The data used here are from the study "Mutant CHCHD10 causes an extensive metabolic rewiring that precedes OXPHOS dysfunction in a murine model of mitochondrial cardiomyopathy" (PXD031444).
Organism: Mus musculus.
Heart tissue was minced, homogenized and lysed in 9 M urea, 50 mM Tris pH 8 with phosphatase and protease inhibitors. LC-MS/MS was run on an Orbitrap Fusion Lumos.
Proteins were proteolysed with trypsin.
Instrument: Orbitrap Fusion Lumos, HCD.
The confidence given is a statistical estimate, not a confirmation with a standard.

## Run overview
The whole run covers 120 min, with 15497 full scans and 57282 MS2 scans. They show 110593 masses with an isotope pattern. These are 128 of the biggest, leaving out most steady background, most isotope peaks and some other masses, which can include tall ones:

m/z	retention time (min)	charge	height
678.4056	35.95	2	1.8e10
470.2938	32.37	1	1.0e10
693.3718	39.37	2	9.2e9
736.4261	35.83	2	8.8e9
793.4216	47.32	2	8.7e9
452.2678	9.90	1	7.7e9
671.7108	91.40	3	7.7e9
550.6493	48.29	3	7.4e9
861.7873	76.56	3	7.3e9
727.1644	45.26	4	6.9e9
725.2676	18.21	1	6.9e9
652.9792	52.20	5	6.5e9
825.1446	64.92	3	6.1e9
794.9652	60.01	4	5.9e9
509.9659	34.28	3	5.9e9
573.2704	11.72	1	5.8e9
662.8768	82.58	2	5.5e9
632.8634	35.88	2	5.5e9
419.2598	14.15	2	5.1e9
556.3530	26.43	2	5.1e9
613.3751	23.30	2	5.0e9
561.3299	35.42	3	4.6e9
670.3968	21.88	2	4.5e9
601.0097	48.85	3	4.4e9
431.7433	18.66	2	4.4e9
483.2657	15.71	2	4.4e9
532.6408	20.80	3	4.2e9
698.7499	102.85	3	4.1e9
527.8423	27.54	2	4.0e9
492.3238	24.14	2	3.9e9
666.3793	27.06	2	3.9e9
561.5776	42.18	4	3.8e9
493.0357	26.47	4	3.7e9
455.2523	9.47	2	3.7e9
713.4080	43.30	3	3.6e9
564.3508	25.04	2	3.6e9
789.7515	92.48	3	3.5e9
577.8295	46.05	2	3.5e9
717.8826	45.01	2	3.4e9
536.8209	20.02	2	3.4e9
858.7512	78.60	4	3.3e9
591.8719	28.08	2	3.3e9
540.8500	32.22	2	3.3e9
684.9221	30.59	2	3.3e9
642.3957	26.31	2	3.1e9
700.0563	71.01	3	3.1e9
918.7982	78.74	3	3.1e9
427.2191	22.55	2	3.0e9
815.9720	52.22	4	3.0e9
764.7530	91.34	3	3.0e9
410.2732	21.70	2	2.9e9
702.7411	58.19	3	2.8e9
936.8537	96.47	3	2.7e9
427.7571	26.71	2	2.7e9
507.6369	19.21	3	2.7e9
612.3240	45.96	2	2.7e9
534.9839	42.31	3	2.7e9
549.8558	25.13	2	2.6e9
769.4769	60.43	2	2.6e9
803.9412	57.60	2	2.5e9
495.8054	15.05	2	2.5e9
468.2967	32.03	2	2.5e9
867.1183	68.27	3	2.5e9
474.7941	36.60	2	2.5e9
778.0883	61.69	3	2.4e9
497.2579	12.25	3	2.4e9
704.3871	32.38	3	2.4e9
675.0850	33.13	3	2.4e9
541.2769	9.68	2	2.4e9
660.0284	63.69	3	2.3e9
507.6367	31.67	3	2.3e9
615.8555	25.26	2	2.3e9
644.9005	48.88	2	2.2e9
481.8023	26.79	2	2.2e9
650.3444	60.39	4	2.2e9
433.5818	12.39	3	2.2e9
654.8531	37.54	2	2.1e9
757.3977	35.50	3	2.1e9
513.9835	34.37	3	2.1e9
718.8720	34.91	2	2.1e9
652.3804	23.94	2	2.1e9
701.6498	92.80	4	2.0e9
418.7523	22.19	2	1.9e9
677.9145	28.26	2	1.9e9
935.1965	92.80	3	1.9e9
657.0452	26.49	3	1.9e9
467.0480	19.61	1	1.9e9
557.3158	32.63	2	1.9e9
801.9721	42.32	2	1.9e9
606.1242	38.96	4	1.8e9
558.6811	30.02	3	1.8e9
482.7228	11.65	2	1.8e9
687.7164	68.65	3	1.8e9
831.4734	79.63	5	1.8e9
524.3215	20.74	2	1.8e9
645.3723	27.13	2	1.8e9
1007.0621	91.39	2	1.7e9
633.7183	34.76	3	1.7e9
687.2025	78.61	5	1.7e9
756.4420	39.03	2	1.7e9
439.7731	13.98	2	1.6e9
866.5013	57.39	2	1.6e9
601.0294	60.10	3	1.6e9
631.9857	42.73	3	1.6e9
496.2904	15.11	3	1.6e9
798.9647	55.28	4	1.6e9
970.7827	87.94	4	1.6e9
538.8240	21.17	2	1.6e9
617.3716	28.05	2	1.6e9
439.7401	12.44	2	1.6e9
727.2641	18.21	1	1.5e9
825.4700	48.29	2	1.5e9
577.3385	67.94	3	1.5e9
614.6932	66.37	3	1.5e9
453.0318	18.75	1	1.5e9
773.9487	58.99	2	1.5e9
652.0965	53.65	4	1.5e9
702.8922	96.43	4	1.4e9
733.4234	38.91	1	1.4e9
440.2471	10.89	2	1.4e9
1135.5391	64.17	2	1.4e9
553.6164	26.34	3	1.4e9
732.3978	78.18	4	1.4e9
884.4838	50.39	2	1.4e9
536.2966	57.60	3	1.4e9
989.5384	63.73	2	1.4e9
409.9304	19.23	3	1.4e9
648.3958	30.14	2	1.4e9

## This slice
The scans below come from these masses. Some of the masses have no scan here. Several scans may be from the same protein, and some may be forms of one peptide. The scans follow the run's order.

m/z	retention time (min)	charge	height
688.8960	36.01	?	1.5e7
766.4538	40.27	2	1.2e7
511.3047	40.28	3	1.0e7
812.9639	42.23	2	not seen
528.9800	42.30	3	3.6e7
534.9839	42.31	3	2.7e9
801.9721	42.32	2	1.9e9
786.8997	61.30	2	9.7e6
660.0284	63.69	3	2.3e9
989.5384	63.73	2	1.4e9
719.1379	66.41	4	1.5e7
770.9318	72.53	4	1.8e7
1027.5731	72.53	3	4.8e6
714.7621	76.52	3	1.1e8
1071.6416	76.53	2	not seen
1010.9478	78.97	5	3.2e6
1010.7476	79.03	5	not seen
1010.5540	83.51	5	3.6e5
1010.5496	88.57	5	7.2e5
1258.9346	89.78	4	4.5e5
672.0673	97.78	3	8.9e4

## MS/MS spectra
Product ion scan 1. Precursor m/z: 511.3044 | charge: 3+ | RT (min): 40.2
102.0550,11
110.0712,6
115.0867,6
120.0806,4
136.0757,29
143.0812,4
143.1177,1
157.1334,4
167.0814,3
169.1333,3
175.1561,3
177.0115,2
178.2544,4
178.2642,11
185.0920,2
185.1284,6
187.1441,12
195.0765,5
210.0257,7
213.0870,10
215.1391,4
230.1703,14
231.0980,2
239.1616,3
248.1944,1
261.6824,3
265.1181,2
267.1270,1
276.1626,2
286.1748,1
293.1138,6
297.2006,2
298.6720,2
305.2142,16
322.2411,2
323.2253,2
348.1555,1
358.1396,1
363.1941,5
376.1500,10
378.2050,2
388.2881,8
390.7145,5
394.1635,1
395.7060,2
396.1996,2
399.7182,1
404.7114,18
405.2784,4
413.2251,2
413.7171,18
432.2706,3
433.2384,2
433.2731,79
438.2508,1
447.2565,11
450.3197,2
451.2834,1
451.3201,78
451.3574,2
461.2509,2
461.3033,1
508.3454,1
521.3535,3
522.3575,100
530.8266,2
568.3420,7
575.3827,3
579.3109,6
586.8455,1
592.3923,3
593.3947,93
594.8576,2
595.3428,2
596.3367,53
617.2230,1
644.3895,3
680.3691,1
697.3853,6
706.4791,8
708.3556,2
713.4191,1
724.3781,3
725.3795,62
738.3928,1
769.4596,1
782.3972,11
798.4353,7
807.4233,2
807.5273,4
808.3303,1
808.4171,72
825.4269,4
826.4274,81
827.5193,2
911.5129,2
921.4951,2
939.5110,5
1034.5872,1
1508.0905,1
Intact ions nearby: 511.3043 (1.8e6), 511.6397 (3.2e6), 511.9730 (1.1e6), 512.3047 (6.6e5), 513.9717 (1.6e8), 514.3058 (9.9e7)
Ranked matches:
* [+304.2071]-QYETIAAK[+304.2071]	0.99
Peak annotations:
mz,ion
102.06,immonium E
115.09,int. AA-CO
136.08,immonium Y
143.08,int. AA
157.13,int. IA-CO
185.13,int. IA
187.14,int. TI-CO
213.09,int. ET-H2O
215.14,int. TI
231.10,int. ET
261.68,y2++
265.12,int. YE-CO
286.17,int. TIA
293.11,int. YE
297.20,y3++
305.21,whole tag
376.15,int. YET-H2O
394.16,int. YET
405.28,a1
433.27,b1
451.32,y1
522.36,y2
568.34,a2
575.38,y3-H2O
579.31,b2-NH3
593.39,y3
596.34,b2
697.39,a3
706.48,y4
708.36,b3-NH3
725.38,b3
798.44,a4
807.53,y5
808.42,b4-H2O
826.43,b4
911.51,a5
921.50,b5-H2O
939.51,b5

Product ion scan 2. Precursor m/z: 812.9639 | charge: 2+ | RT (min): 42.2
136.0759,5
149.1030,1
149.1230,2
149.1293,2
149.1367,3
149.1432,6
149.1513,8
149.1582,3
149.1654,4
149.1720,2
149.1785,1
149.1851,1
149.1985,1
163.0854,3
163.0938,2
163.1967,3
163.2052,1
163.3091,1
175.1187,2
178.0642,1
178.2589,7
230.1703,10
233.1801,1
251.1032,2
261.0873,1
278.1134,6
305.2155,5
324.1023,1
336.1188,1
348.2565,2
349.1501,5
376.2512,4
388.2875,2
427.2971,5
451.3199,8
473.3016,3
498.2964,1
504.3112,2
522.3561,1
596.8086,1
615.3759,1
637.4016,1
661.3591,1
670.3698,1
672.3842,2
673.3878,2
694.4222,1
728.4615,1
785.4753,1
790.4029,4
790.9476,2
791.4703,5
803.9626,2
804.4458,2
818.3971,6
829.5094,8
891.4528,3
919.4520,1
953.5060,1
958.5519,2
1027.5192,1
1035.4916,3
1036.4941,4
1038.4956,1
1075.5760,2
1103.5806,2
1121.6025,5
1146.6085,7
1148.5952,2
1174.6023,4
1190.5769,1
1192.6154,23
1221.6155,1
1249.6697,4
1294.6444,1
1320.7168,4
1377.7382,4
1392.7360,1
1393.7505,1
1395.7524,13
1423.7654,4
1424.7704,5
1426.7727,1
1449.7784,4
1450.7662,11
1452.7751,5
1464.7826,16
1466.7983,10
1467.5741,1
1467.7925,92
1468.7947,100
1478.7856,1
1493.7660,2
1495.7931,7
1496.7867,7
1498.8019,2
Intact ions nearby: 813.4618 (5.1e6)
Ranked matches:
* [+304.2071]-AQYETIAAK[+304.2071] with a sodium ion in place of a proton (+21.982 Da) (unlocalised)	0.40
* something unlisted	0.60
Peak annotations:
mz,ion
136.08,immonium Y
305.22,whole tag
348.26,a1
376.25,b1
451.32,y1
504.31,b2
522.36,y2
790.40,a4
803.96,precursor-H2O++
804.45,precursor-NH3++
818.40,b4
891.45,a5
919.45,b5
958.55,y6
1121.60,y7
1146.61,a8
1174.60,b8
1249.67,y8

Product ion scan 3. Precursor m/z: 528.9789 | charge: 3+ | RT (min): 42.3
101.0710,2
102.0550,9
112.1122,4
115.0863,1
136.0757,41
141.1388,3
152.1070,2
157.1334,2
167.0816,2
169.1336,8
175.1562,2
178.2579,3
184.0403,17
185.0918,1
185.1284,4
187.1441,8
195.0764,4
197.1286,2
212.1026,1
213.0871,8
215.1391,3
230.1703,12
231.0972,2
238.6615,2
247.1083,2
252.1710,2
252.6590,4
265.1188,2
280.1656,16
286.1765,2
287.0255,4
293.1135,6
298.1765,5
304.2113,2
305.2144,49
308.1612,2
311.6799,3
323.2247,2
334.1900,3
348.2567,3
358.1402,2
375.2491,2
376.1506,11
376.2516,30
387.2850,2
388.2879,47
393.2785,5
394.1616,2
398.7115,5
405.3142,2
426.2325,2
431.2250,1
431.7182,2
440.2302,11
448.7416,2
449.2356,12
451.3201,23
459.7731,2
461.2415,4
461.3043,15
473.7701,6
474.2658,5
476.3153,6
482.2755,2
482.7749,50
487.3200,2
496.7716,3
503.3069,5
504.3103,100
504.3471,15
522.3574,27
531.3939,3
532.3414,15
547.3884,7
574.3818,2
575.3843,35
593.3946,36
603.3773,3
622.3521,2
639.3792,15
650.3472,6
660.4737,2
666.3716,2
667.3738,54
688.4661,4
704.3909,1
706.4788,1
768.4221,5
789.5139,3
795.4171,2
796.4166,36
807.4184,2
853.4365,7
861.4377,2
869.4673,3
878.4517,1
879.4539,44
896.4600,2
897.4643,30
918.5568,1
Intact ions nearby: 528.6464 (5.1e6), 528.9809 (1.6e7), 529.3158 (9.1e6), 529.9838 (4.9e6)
Against scan 1, the neutral mass is about 53.02 Da heavier. The peaks in common include that scan's y1, y2, y3 and y4. Moved by the same mass: that scan's b4 to 879.45 (b5 here).
Ranked matches:
* [+304.2071]-AQYET[-18.0106]IAAK[+304.2071]	0.85
* something unlisted	0.15
Peak annotations:
mz,ion
101.07,immonium Q
102.06,immonium E
136.08,immonium Y
157.13,int. IA-CO
169.13,int. T[-18.0106]I-CO
185.09,int. ET[-18.0106]-CO
185.13,int. IA
195.08,int. ET[-18.0106]-H2O
197.13,int. T[-18.0106]I
213.09,int. ET[-18.0106]
265.12,int. YE-CO
293.11,int. YE
305.21,whole tag
348.26,a1
358.14,int. YET[-18.0106]-H2O
376.15,int. YET[-18.0106]
376.25,b1
451.32,y1
476.32,a2
504.31,b2
504.35,y2-H2O
522.36,y2
575.38,y3-H2O
593.39,y3
639.38,a3
650.35,b3-NH3
667.37,b3
688.47,y4-H2O
706.48,y4
768.42,a4
789.51,y5
796.42,b4
861.44,b5-H2O
879.45,b5
918.56,y6

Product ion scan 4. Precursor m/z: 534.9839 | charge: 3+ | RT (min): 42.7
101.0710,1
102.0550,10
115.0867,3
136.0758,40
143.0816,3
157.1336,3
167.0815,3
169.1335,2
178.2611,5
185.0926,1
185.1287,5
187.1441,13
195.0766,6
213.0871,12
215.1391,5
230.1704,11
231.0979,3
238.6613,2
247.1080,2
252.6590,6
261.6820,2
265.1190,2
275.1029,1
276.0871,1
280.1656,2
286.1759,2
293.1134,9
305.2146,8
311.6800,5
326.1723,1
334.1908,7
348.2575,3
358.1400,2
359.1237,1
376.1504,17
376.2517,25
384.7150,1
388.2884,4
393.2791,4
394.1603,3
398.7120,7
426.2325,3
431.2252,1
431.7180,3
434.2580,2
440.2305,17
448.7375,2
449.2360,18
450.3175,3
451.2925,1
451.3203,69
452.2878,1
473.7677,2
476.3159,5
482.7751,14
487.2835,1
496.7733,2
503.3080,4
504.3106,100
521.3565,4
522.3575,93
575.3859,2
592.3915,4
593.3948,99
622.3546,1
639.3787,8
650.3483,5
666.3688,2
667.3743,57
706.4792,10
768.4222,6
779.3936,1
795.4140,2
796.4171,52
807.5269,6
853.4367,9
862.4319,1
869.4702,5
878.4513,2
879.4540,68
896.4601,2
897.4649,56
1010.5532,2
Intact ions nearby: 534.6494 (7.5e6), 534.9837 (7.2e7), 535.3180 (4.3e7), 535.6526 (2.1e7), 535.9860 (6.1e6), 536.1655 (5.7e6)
Compared with scan 3, the neutral mass is about 18.02 Da heavier. Recurring here: that scan's b1, b2, b3, b4, y1, y2, y3 and y4. Moved by the same mass: that scan's b5 to 897.46, y5 to 807.53.
Ranked matches:
* [+304.2071]-AQYETIAAK[+304.2071]	0.99
Peak annotations:
mz,ion
101.07,immonium Q
102.06,immonium E
115.09,int. AA-CO
136.08,immonium Y
143.08,int. AA
157.13,int. IA-CO
185.13,int. IA
187.14,int. TI-CO
213.09,int. ET-H2O
215.14,int. TI
231.10,int. ET
261.68,y2++
265.12,int. YE-CO
275.10,int. YE-H2O
286.18,int. TIA
293.11,int. YE
305.21,whole tag
348.26,a1
376.15,int. YET-H2O
376.25,b1
394.16,int. YET
451.32,y1
476.32,a2
487.28,b2-NH3
504.31,b2
522.36,y2
575.39,y3-H2O
593.39,y3
639.38,a3
650.35,b3-NH3
667.37,b3
706.48,y4
768.42,a4
779.39,b4-NH3
796.42,b4
807.53,y5
869.47,a5
879.45,b5-H2O
897.46,b5
1010.55,b6

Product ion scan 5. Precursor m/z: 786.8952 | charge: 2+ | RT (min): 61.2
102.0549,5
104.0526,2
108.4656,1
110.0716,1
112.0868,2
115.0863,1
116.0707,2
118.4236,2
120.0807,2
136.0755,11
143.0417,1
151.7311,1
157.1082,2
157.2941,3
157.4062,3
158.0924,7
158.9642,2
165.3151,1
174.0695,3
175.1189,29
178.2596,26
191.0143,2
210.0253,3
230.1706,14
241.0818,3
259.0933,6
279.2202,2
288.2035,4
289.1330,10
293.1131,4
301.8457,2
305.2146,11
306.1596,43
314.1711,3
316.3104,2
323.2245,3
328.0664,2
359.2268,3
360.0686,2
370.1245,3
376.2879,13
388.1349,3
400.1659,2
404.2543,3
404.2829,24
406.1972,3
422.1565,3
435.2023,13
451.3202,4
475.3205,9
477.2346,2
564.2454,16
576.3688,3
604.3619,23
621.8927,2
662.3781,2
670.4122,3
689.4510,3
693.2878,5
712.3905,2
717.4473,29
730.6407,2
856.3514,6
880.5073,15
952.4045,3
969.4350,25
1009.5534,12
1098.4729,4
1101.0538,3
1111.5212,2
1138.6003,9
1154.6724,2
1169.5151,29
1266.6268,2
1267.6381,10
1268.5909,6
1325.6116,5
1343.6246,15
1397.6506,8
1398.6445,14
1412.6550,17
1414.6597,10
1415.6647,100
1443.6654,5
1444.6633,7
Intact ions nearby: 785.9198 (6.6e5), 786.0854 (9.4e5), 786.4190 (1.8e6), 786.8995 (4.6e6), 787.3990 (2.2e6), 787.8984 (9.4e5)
Ranked matches:
* [+304.2071]-VAELYEEEMR	0.90
Peak annotations:
mz,ion
102.05,immonium E
104.05,immonium M
112.09,immonium R-NH3
136.08,immonium Y
157.11,y1-H2O
158.09,y1-NH3
175.12,y1
241.08,int. EE-H2O
259.09,int. EE
289.13,y2-NH3
293.11,int. YE
305.21,whole tag
306.16,y2
314.17,int. AEL
370.12,int. EEE-H2O
376.29,a1
388.13,int. EEE
404.28,b1
406.20,int. ELY
422.16,int. YEE
435.20,y3
475.32,b2
477.23,int. AELY
564.25,y4
576.37,a3
604.36,b3
689.45,a4
693.29,y5
717.45,b4
856.35,y6
880.51,b5
952.40,y7-NH3
969.44,y7
1009.55,b6
1098.47,y8
1138.60,b7
1169.52,y9
1267.64,b8

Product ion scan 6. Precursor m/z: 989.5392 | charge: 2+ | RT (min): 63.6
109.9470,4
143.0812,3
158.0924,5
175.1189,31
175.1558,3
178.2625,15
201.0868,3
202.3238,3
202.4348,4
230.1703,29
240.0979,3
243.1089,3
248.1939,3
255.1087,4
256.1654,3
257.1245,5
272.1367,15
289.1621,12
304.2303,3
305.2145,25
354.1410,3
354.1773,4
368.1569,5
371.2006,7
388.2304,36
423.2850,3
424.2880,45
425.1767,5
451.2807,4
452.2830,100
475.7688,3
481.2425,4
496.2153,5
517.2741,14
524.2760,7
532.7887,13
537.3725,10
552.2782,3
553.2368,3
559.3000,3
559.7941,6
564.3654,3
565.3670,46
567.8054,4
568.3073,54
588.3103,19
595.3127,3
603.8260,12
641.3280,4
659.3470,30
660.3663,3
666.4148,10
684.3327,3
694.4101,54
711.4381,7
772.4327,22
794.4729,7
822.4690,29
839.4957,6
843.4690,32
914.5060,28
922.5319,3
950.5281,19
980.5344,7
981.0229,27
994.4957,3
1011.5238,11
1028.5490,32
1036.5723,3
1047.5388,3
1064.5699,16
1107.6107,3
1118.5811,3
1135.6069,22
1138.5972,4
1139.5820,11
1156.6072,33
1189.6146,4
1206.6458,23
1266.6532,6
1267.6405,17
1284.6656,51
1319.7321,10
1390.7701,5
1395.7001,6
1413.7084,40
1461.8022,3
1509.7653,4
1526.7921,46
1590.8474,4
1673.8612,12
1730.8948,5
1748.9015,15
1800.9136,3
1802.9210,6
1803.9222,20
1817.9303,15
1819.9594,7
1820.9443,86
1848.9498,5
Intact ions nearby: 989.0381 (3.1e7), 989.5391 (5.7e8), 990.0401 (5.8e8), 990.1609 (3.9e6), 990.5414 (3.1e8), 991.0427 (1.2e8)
Ranked matches:
* [+304.2071]-FLEQQNAALAAEVNR	0.99
Peak annotations:
mz,ion
143.08,int. AA
158.09,y1-NH3
175.12,y1
201.09,int. AE
243.11,int. QN
256.17,int. AAL
257.12,int. QQ
272.14,y2-NH3
289.16,y2
305.21,whole tag
371.20,y3-NH3
388.23,y3
424.29,a1
452.28,b1
517.27,y4
537.37,a2
565.37,b2
588.31,y5
659.35,y6
666.41,a3
694.41,b3
772.43,y7
794.47,a4
822.47,b4
843.47,y8
914.51,y9
922.53,a5
950.53,b5
980.53,precursor-H2O++
981.02,precursor-NH3++
1011.52,y10-NH3
1028.55,y10
1036.57,a6
1047.54,b6-NH3
1064.57,b6
1107.61,a7
1118.58,b7-NH3
1135.61,b7
1138.60,y11-H2O
1139.58,y11-NH3
1156.61,y11
1189.61,b8-NH3
1206.65,b8
1266.65,y12-H2O
1267.64,y12-NH3
1284.67,y12
1319.73,b9
1390.77,b10
1395.70,y13-H2O
1413.71,y13
1461.80,b11
1509.77,y14-NH3
1526.79,y14
1590.85,b12

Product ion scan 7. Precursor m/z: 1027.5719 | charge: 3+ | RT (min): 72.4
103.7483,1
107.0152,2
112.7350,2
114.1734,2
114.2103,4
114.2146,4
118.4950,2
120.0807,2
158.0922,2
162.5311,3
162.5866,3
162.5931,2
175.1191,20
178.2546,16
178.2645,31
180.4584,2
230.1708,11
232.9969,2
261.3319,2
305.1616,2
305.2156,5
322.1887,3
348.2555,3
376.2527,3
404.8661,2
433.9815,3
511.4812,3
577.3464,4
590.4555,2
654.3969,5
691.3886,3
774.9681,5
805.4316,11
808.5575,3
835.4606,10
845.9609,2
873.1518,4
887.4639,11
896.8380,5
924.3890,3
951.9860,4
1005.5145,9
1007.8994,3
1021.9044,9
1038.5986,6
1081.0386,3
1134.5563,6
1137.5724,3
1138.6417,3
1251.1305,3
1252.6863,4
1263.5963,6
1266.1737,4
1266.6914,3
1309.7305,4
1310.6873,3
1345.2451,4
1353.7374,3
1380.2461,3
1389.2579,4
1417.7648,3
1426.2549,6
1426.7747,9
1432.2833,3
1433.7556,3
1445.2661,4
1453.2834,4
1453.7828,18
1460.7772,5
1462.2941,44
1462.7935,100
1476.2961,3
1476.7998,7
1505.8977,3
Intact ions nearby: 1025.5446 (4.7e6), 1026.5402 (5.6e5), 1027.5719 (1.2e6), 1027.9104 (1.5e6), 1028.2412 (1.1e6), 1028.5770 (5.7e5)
Ranked matches:
* [+304.2071]-AK[+304.2071]LQEEIQLREEAENNLAAFR	0.99
Peak annotations:
mz,ion
120.08,immonium F
158.09,y1-NH3
175.12,y1
305.16,y2-NH3
305.22,whole tag
322.19,y2
348.26,a1
376.25,b1
577.35,y5
654.40,b6++
691.39,y6
774.97,b8++
805.43,y7
808.56,b2
887.46,y15++
951.99,y16++
1005.51,y9
1021.90,precursor-NH3+++
1038.60,b12++
1134.56,y10
1138.64,b14++
1252.69,b16++
1263.60,y11
1380.25,b19++
1445.27,b20-NH3++
1453.78,b20++

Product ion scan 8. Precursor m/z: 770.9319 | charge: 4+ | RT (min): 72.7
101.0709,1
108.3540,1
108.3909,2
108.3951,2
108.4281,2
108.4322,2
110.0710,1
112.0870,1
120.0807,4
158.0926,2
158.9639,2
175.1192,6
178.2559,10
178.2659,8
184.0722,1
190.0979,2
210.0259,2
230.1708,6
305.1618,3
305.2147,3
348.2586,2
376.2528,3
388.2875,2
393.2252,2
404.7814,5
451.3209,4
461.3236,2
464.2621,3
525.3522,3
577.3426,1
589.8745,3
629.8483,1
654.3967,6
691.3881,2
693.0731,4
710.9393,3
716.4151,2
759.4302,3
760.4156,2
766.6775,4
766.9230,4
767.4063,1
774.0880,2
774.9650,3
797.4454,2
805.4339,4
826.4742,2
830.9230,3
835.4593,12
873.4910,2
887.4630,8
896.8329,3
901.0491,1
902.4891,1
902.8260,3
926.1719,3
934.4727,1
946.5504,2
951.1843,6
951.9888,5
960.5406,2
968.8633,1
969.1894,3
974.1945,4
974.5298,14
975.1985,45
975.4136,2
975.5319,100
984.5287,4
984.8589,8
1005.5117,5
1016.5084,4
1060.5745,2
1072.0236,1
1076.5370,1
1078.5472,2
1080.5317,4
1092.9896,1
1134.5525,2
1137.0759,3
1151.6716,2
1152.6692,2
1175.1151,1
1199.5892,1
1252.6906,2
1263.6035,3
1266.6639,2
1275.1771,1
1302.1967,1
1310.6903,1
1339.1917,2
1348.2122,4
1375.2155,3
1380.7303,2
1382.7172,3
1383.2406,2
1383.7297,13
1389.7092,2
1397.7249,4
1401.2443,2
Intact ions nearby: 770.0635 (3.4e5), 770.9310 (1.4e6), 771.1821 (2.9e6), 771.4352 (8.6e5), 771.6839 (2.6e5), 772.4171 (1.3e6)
The same neutral mass as scan 7, at another charge and at about the same time. Shared peaks include that scan's y5, y6, y7, y9, y10, y11, y15++ and y16++.
Ranked matches:
* [+304.2071]-AK[+304.2071]LQEEIQLREEAENNLAAFR	0.99
Peak annotations:
mz,ion
101.07,immonium Q
112.09,immonium R-NH3
120.08,immonium F
158.09,y1-NH3
175.12,y1
305.16,y2-NH3
305.21,whole tag
348.26,a1
376.25,b1
393.23,y3
404.78,b2++
461.32,b3++
464.26,y4
525.35,b4++
577.34,y5
589.87,b5++
654.40,b6++
691.39,y6
710.94,b7++
716.42,b13+++
759.43,b14+++
766.68,precursor-NH3++++
766.92,precursor-NH3++++ 13C
774.97,b8++
797.45,b15+++
805.43,y7
830.92,y14++
835.46,b16+++
887.46,y15++
896.83,b18+++
901.05,b10-NH3++
902.49,y20+++
902.83,y20+++ 13C
934.47,y8
951.99,y16++
1005.51,y9
1016.51,y17++
1072.02,y18-NH3++
1080.53,y18++
1134.55,y10
1137.08,y19++
1252.69,b16++
1263.60,y11

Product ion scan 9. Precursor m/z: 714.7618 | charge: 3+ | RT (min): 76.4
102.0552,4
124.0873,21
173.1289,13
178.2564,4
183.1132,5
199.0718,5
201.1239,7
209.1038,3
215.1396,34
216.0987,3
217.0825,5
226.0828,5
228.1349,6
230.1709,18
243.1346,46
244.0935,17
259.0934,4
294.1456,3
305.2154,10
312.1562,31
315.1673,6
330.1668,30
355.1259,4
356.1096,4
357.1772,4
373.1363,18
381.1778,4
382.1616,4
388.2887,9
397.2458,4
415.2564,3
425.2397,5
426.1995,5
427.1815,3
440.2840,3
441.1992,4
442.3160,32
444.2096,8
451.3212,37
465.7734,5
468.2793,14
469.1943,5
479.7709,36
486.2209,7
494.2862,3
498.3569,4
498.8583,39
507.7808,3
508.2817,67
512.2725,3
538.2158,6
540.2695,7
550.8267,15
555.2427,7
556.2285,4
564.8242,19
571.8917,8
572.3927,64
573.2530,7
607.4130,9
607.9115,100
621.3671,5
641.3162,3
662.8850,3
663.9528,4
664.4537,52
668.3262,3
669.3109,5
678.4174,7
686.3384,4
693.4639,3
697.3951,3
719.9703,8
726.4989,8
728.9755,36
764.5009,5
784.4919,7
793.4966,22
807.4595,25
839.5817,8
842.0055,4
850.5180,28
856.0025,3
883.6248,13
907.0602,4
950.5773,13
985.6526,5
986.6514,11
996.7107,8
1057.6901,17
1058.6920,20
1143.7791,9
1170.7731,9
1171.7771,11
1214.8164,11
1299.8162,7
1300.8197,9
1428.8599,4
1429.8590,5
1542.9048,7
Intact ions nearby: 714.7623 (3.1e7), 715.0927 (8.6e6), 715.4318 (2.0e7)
Ranked matches:
* IESLNEEIAFLK[+304.2071]K[+304.2071]	0.99
Peak annotations:
mz,ion
102.06,immonium E
173.13,int. SL-CO
183.11,int. SL-H2O
199.07,int. ES-H2O
201.12,int. SL
215.14,a2
216.10,int. NE-CO
217.08,int. ES
226.08,int. NE-H2O
228.13,int. LN
243.13,b2
244.09,int. NE
259.09,int. EE
305.22,whole tag
312.16,b3-H2O
315.17,int. SLN
330.17,b3
355.13,int. NEE-H2O
357.18,int. LNE
373.14,int. NEE
425.24,b4-H2O
442.32,y2++
444.21,int. ESLN
451.32,y1
486.22,int. LNEE
498.86,y3++
540.27,b5-NH3
572.39,y4++
607.91,y5++
664.45,y6++
668.33,b6-H2O
669.31,b6-NH3
686.34,b6
693.46,int. FLK[+304.2071]
719.97,y7-H2O++
728.98,y7++
764.50,int. AFLK[+304.2071]
784.49,y8-H2O++
793.50,y8++
842.01,y9-NH3++
850.52,y9++
883.62,y2
907.06,y10++
950.58,y11++
996.71,y3
1143.78,y4
1214.82,y5

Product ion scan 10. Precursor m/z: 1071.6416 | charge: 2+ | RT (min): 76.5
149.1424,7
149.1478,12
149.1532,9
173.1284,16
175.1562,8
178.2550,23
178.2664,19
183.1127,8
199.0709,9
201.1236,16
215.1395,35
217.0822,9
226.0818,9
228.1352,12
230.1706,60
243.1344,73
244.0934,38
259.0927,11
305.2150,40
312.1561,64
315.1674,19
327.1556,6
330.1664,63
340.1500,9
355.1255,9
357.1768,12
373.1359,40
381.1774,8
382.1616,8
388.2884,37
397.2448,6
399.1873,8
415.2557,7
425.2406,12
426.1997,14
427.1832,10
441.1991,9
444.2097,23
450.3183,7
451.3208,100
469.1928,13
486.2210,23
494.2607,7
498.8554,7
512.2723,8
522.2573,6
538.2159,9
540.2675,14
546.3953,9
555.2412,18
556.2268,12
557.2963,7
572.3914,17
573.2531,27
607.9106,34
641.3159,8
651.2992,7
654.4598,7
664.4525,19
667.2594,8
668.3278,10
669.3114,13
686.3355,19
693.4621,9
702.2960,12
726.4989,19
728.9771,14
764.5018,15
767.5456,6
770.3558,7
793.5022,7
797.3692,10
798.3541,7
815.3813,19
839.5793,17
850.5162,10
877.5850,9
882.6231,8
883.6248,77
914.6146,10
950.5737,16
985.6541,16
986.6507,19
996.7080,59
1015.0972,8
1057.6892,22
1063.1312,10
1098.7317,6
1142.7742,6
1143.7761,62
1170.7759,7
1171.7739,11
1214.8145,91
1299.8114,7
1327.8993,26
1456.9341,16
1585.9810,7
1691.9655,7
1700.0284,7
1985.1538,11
Same neutral mass as scan 9, in a different charge state and at about the same time. Recurring here: scan 9's y3, y4, y5, y6++, y7++, y8++, y9++ and y11++.
Ranked matches:
* IESLNEEIAFLK[+304.2071]K[+304.2071]	0.99
Peak annotations:
mz,ion
173.13,int. SL-CO
183.11,int. SL-H2O
199.07,int. ES-H2O
201.12,int. SL
215.14,a2
217.08,int. ES
226.08,int. NE-H2O
228.14,int. LN
243.13,b2
244.09,int. NE
259.09,int. EE
305.22,whole tag
312.16,b3-H2O
315.17,int. SLN
330.17,b3
355.13,int. NEE-H2O
357.18,int. LNE
373.14,int. NEE
425.24,b4-H2O
444.21,int. ESLN
451.32,y1
486.22,int. LNEE
540.27,b5-NH3
546.40,int. LK[+304.2071]
557.30,b5
664.45,y6++
668.33,b6-H2O
669.31,b6-NH3
686.34,b6
693.46,int. FLK[+304.2071]
728.98,y7++
764.50,int. AFLK[+304.2071]
793.50,y8++
797.37,b7-H2O
798.35,b7-NH3
815.38,b7
850.52,y9++
883.62,y2
950.57,y11++
996.71,y3
1015.10,y12++
1063.13,precursor-NH3++
1143.78,y4
1214.81,y5
1327.90,y6
1456.93,y7
1585.98,y8
1691.97,b12
1700.03,y9

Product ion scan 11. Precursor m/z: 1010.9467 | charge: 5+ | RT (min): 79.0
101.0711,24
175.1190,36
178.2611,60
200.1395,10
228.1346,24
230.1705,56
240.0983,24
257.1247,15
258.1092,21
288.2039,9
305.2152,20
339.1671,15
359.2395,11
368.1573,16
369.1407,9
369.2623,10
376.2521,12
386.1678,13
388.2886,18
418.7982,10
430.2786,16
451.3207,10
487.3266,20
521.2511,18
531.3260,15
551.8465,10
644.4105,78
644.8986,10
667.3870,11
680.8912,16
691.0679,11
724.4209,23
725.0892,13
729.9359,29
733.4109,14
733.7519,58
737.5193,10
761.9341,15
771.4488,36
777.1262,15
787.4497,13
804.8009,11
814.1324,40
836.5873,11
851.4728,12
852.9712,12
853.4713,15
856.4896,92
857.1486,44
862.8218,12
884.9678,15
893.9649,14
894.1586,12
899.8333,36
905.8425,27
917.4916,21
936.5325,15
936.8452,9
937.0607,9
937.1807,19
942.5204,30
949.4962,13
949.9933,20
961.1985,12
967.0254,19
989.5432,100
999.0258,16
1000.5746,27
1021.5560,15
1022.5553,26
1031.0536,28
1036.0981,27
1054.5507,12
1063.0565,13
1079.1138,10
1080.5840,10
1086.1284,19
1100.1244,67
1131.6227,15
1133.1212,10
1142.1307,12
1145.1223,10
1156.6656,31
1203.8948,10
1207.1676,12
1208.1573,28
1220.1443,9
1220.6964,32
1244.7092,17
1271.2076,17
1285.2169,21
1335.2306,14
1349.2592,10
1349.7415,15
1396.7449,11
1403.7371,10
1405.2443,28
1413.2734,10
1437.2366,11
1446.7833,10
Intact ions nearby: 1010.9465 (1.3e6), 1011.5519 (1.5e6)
Ranked matches:
* [+304.2071]-K[+304.2071]VHEEEIRELQAQLQEQQVQVEMDM[+15.9949]SK[+304.2071]PDLTAALR via the M+2 peak	0.80
* [+304.2071]-K[+304.2071]VHEEEIRELQAQLQEQQVQVEM[+15.9949]DMSK[+304.2071]PDLTAALR via the M+2 peak	0.10
The site of the modification is ambiguous.
Peak annotations for the leading candidate:
mz,ion
101.07,immonium Q
175.12,y1
200.14,int. QV-CO
228.13,int. QV
240.10,int. QE-H2O
257.12,int. QQ
258.11,int. QE
288.20,y2
305.22,whole tag
359.24,y3
368.16,int. QEQ-H2O
369.26,b1++
386.17,int. QEQ
418.80,b2++
430.28,y4
487.33,b3++
531.33,y5
551.85,b4++
644.41,y6
644.90,y9++
667.39,b11+++
680.89,b6++
691.07,b12+++
729.94,y11-CH4SO++
733.75,b13+++
737.52,b1
761.93,y11++
771.45,b14+++
814.13,b15+++
836.59,b2
852.97,y13-CH4SO++
853.47,y13-CH4SO++ 13C
856.49,y8
857.15,b16+++
884.97,y13++
899.83,b17+++
917.49,y14-CH4SO++
942.52,b18+++
949.50,y14++
949.99,y14++ 13C
967.03,y15-CH4SO++
999.03,y15++
1000.57,b11++
1031.05,y16-CH4SO++
1036.10,b12++
1063.06,y16++
1100.12,b13++
1156.67,b14++
1220.70,b15++
1285.22,b16++
1349.26,b17++
1413.27,b18++

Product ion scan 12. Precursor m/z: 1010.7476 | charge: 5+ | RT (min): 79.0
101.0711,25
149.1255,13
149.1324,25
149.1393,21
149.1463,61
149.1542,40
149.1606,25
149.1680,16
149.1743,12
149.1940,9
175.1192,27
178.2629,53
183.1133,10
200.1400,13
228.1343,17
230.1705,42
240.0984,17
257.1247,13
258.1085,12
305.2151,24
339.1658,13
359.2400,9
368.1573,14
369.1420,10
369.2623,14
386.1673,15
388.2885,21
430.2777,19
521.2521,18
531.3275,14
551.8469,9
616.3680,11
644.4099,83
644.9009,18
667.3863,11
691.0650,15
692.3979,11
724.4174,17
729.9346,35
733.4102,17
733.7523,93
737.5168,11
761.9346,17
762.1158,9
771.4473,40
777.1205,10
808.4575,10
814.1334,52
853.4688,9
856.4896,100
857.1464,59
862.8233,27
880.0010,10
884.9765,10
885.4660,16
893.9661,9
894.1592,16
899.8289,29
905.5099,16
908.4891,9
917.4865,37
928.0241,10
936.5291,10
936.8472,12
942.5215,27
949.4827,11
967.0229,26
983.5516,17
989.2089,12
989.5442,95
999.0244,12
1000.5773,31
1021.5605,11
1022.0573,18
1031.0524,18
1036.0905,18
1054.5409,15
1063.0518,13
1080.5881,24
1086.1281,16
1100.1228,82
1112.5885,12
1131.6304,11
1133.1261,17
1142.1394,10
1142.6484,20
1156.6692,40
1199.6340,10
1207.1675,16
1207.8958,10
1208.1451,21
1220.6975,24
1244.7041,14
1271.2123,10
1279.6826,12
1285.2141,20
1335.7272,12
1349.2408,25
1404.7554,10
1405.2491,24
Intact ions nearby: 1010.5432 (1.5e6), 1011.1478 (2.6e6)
Ranked matches:
* [+304.2071]-K[+304.2071]VHEEEIRELQAQLQEQQVQVEMDM[+15.9949]SK[+304.2071]PDLTAALR via the M+1 peak	0.85
* [+304.2071]-K[+304.2071]VHEEEIRELQAQLQEQQVQVEM[+15.9949]DMSK[+304.2071]PDLTAALR via the M+1 peak	0.10
The site of the modification is ambiguous.
Peak annotations for the leading candidate:
mz,ion
101.07,immonium Q
175.12,y1
200.14,int. QV-CO
228.13,int. QV
240.10,int. QE-H2O
257.12,int. QQ
258.11,int. QE
305.22,whole tag
359.24,y3
368.16,int. QEQ-H2O
369.26,b1++
386.17,int. QEQ
430.28,y4
531.33,y5
551.85,b4++
616.37,b5++
644.41,y6
644.90,y9++
667.39,b11+++
691.07,b12+++
729.93,y11-CH4SO++
733.75,b13+++
737.52,b1
761.93,y11++
771.45,b14+++
814.13,b15+++
856.49,y8
857.15,b16+++
880.00,b9++
899.83,b17+++
917.49,y14-CH4SO++
928.02,b10-NH3++
942.52,b18+++
949.48,y14++
967.02,y15-CH4SO++
999.02,y15++
1000.58,b11++
1031.05,y16-CH4SO++
1036.09,b12++
1054.54,y16-NH3++
1063.05,y16++
1080.59,y17-CH4SO++
1100.12,b13++
1112.59,y17++
1156.67,b14++
1220.70,b15++
1285.21,b16++
1349.24,b17++
1404.76,b18-NH3++
1405.25,b18-NH3++ 13C

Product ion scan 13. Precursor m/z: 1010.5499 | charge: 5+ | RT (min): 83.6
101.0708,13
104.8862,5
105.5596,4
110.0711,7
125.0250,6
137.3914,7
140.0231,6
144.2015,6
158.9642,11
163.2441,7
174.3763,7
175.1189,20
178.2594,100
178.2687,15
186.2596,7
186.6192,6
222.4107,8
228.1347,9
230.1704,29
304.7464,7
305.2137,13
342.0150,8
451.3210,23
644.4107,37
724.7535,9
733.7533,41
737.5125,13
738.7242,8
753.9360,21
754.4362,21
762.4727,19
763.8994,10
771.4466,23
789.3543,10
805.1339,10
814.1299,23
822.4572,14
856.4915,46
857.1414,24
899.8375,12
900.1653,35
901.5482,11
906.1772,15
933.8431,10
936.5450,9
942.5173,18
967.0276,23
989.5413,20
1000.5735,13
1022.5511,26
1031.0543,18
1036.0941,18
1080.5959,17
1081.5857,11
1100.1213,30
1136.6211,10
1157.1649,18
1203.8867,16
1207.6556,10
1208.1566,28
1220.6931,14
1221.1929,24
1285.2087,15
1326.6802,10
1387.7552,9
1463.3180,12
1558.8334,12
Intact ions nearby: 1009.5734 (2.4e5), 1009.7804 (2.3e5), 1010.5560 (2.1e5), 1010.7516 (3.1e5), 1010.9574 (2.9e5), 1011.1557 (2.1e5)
Ranked matches:
* [+304.2071]-K[+304.2071]VHEEEIRELQAQLQEQQVQVEM[+15.9949]DMSK[+304.2071]PDLTAALR	0.70
* [+304.2071]-K[+304.2071]VHEEEIRELQAQLQEQQVQVEMDM[+15.9949]SK[+304.2071]PDLTAALR	0.15
The site of the modification is ambiguous.
Peak annotations for the leading candidate:
mz,ion
101.07,immonium Q
110.07,immonium H
175.12,y1
305.21,whole tag
644.41,y6
733.75,b13+++
737.51,b1
753.94,y11++
754.44,y11++ 13C
771.45,b14+++
814.13,b15+++
856.49,y8
857.14,b16+++
899.84,b17+++
900.17,b17+++ 13C
936.55,b10++
942.52,b18+++
1000.57,b11++
1036.09,b12++
1100.12,b13++
1220.69,b15++
1221.19,b15++ 13C
1285.21,b16++

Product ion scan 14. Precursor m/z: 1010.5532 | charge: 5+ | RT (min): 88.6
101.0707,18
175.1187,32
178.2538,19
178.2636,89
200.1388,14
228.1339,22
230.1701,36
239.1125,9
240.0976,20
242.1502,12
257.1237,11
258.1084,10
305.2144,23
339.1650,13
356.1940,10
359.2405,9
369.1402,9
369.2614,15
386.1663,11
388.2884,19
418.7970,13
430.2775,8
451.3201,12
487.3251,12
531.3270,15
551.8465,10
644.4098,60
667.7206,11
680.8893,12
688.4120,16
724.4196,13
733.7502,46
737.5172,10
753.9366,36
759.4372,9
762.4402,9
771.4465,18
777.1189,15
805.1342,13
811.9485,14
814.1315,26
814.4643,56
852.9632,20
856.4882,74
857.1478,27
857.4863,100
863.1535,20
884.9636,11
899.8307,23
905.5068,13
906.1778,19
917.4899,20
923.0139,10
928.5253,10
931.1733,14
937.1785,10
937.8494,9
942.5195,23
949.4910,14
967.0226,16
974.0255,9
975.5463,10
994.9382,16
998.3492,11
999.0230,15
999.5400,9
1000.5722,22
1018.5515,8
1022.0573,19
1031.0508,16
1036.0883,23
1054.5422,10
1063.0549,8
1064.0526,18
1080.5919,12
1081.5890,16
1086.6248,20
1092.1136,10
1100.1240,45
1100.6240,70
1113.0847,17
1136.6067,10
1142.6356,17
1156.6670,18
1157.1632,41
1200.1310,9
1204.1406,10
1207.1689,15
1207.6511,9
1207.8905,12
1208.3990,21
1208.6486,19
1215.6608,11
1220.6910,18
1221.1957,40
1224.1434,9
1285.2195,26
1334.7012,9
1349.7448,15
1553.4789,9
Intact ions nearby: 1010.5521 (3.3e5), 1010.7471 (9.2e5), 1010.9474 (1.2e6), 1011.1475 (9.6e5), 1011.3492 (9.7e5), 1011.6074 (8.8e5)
Ranked matches:
* [+304.2071]-K[+304.2071]VHEEEIRELQAQLQEQQVQVEM[+15.9949]DMSK[+304.2071]PDLTAALR	0.80
* [+304.2071]-K[+304.2071]VHEEEIRELQAQLQEQQVQVEMDM[+15.9949]SK[+304.2071]PDLTAALR	0.10
The site of the modification is ambiguous.
Peak annotations for the leading candidate:
mz,ion
101.07,immonium Q
175.12,y1
305.21,whole tag
356.19,int. QQV
359.24,y3
369.26,b1++
386.17,int. QEQ
418.80,b2++
430.28,y4
487.33,b3++
531.33,y5
551.85,b4++
644.41,y6
680.89,b6++
688.41,y10++
733.75,b13+++
737.52,b1
753.94,y11++
759.44,y7
771.45,b14+++
814.13,b15+++
814.46,b15+++ 13C
852.96,y13-CH4SO++
856.49,y8
857.15,b16+++
884.96,y13++
899.83,b17+++
917.49,y14-CH4SO++
942.52,b18+++
949.49,y14++
967.02,y15-CH4SO++
975.55,b19+++
999.02,y15++
1000.57,b11++
1031.05,y16-CH4SO++
1036.09,b12++
1054.54,y16-NH3++
1063.05,y16++
1100.12,b13++
1100.62,b13++ 13C
1156.67,b14++
1157.16,b14++ 13C
1220.69,b15++
1221.20,b15++ 13C
1285.22,b16++

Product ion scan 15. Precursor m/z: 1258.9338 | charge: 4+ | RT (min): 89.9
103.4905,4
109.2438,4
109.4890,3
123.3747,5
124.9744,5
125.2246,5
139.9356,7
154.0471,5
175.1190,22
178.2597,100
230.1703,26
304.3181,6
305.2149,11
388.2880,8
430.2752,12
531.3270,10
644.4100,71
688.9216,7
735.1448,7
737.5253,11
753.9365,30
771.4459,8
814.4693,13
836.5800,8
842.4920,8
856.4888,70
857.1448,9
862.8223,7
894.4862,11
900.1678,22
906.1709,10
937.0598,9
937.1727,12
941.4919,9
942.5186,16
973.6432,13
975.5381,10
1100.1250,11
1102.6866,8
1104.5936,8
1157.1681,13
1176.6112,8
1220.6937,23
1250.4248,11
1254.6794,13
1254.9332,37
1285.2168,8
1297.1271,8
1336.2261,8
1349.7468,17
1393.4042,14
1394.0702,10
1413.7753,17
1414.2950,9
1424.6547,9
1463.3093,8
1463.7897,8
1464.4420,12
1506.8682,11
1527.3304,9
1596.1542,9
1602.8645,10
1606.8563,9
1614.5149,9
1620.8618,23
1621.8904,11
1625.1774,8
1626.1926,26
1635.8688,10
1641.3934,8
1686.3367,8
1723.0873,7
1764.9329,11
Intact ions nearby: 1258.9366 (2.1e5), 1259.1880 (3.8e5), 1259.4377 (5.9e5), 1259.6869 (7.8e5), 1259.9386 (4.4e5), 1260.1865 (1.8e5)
Ranked matches:
* [+304.2071]-K[+304.2071]VHEEEIRELQAQLQEQQVQVEMDMSK[+304.2071]PDLTAALR	0.99
Peak annotations:
mz,ion
175.12,y1
305.21,whole tag
430.28,y4
531.33,y5
644.41,y6
753.94,y11++
771.45,b14+++
836.58,b2
856.49,y8
857.14,b16+++
941.49,y14++
942.52,b18+++
973.64,b3
975.54,b19+++
1100.13,b13++
1102.69,b4
1104.59,y17++
1220.69,b15++
1254.68,precursor-NH3++++
1254.93,precursor-NH3++++ 13C
1285.22,b16++
1506.87,y11
1621.89,y12

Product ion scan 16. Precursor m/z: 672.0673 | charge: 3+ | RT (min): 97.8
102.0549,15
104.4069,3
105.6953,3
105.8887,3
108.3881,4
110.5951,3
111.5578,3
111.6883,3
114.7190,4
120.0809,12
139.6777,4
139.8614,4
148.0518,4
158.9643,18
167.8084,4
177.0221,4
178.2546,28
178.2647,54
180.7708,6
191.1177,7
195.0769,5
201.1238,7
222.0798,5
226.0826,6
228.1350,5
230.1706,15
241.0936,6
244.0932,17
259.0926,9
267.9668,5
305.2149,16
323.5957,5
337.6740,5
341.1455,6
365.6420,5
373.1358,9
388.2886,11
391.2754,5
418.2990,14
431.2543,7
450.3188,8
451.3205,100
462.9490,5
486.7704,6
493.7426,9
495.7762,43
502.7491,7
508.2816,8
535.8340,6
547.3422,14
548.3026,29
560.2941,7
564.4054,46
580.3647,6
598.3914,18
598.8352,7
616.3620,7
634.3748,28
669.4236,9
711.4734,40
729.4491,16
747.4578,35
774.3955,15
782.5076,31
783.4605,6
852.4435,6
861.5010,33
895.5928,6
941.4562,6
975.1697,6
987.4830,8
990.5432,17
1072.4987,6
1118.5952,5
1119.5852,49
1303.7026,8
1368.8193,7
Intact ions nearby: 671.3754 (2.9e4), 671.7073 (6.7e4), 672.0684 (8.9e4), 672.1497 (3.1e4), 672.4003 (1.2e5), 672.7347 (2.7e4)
Ranked matches:
* [+304.2071]-IESLNEEIAFLK[+304.2071]	0.90
Peak annotations:
mz,ion
102.05,immonium E
120.08,immonium F
201.12,int. SL
226.08,int. NE-H2O
228.14,int. LN
244.09,int. NE
259.09,int. EE
305.21,whole tag
373.14,int. NEE
418.30,b1
451.32,y1
547.34,b2
564.41,y2
616.36,b3-H2O
634.37,b3
711.47,y3
729.45,b4-H2O
747.46,b4
782.51,y4
861.50,b5
895.59,y5
990.54,b6
1119.59,b7
1303.70,b9

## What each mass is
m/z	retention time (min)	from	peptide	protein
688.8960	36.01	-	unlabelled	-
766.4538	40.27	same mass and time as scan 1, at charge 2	[+304.2071]-QYETIAAK[+304.2071]	Des
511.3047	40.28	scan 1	[+304.2071]-QYETIAAK[+304.2071]	Des
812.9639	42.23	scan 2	[+304.2071]-AQYETIAAK[+304.2071] with a sodium ion in place of a proton (+21.982 Da); the site is not settled (only a guess)	Des, if the peptide is right
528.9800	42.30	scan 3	[+304.2071]-AQYET[-18.0106]IAAK[+304.2071]	Des
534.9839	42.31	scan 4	[+304.2071]-AQYETIAAK[+304.2071]	Des
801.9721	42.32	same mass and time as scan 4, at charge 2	[+304.2071]-AQYETIAAK[+304.2071]	Des
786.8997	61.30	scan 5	[+304.2071]-VAELYEEEMR	Des
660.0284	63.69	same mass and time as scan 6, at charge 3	[+304.2071]-FLEQQNAALAAEVNR	Des
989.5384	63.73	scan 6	[+304.2071]-FLEQQNAALAAEVNR	Des
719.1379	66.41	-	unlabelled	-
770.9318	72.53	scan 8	[+304.2071]-AK[+304.2071]LQEEIQLREEAENNLAAFR	Des
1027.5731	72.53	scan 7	[+304.2071]-AK[+304.2071]LQEEIQLREEAENNLAAFR	Des
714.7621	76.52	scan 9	IESLNEEIAFLK[+304.2071]K[+304.2071]	Des
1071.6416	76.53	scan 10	IESLNEEIAFLK[+304.2071]K[+304.2071]	Des
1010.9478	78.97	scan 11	[+304.2071]-K[+304.2071]VHEEEIRELQAQLQEQQVQVEMDM[+15.9949]SK[+304.2071]PDLTAALR via the M+2 peak (site uncertain)	Des
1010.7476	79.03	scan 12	[+304.2071]-K[+304.2071]VHEEEIRELQAQLQEQQVQVEMDM[+15.9949]SK[+304.2071]PDLTAALR via the M+1 peak (site uncertain)	Des
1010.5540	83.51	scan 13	[+304.2071]-K[+304.2071]VHEEEIRELQAQLQEQQVQVEM[+15.9949]DMSK[+304.2071]PDLTAALR (site uncertain)	Des
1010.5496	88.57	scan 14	[+304.2071]-K[+304.2071]VHEEEIRELQAQLQEQQVQVEM[+15.9949]DMSK[+304.2071]PDLTAALR (site uncertain)	Des
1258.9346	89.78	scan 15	[+304.2071]-K[+304.2071]VHEEEIRELQAQLQEQQVQVEMDMSK[+304.2071]PDLTAALR	Des
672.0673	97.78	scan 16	[+304.2071]-IESLNEEIAFLK[+304.2071]	Des

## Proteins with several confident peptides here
- Scans 1, 3, 4, 5, 6, 7, 8, 9, 10, 11, 12, 13, 14, 15 and 16: 8 peptides of Desmin (Des, P31001). These scans cover residues 127-141, 150-159, 191-211, 228-274 and 278-286 of its 469 residues. Scan 2 may belong here too.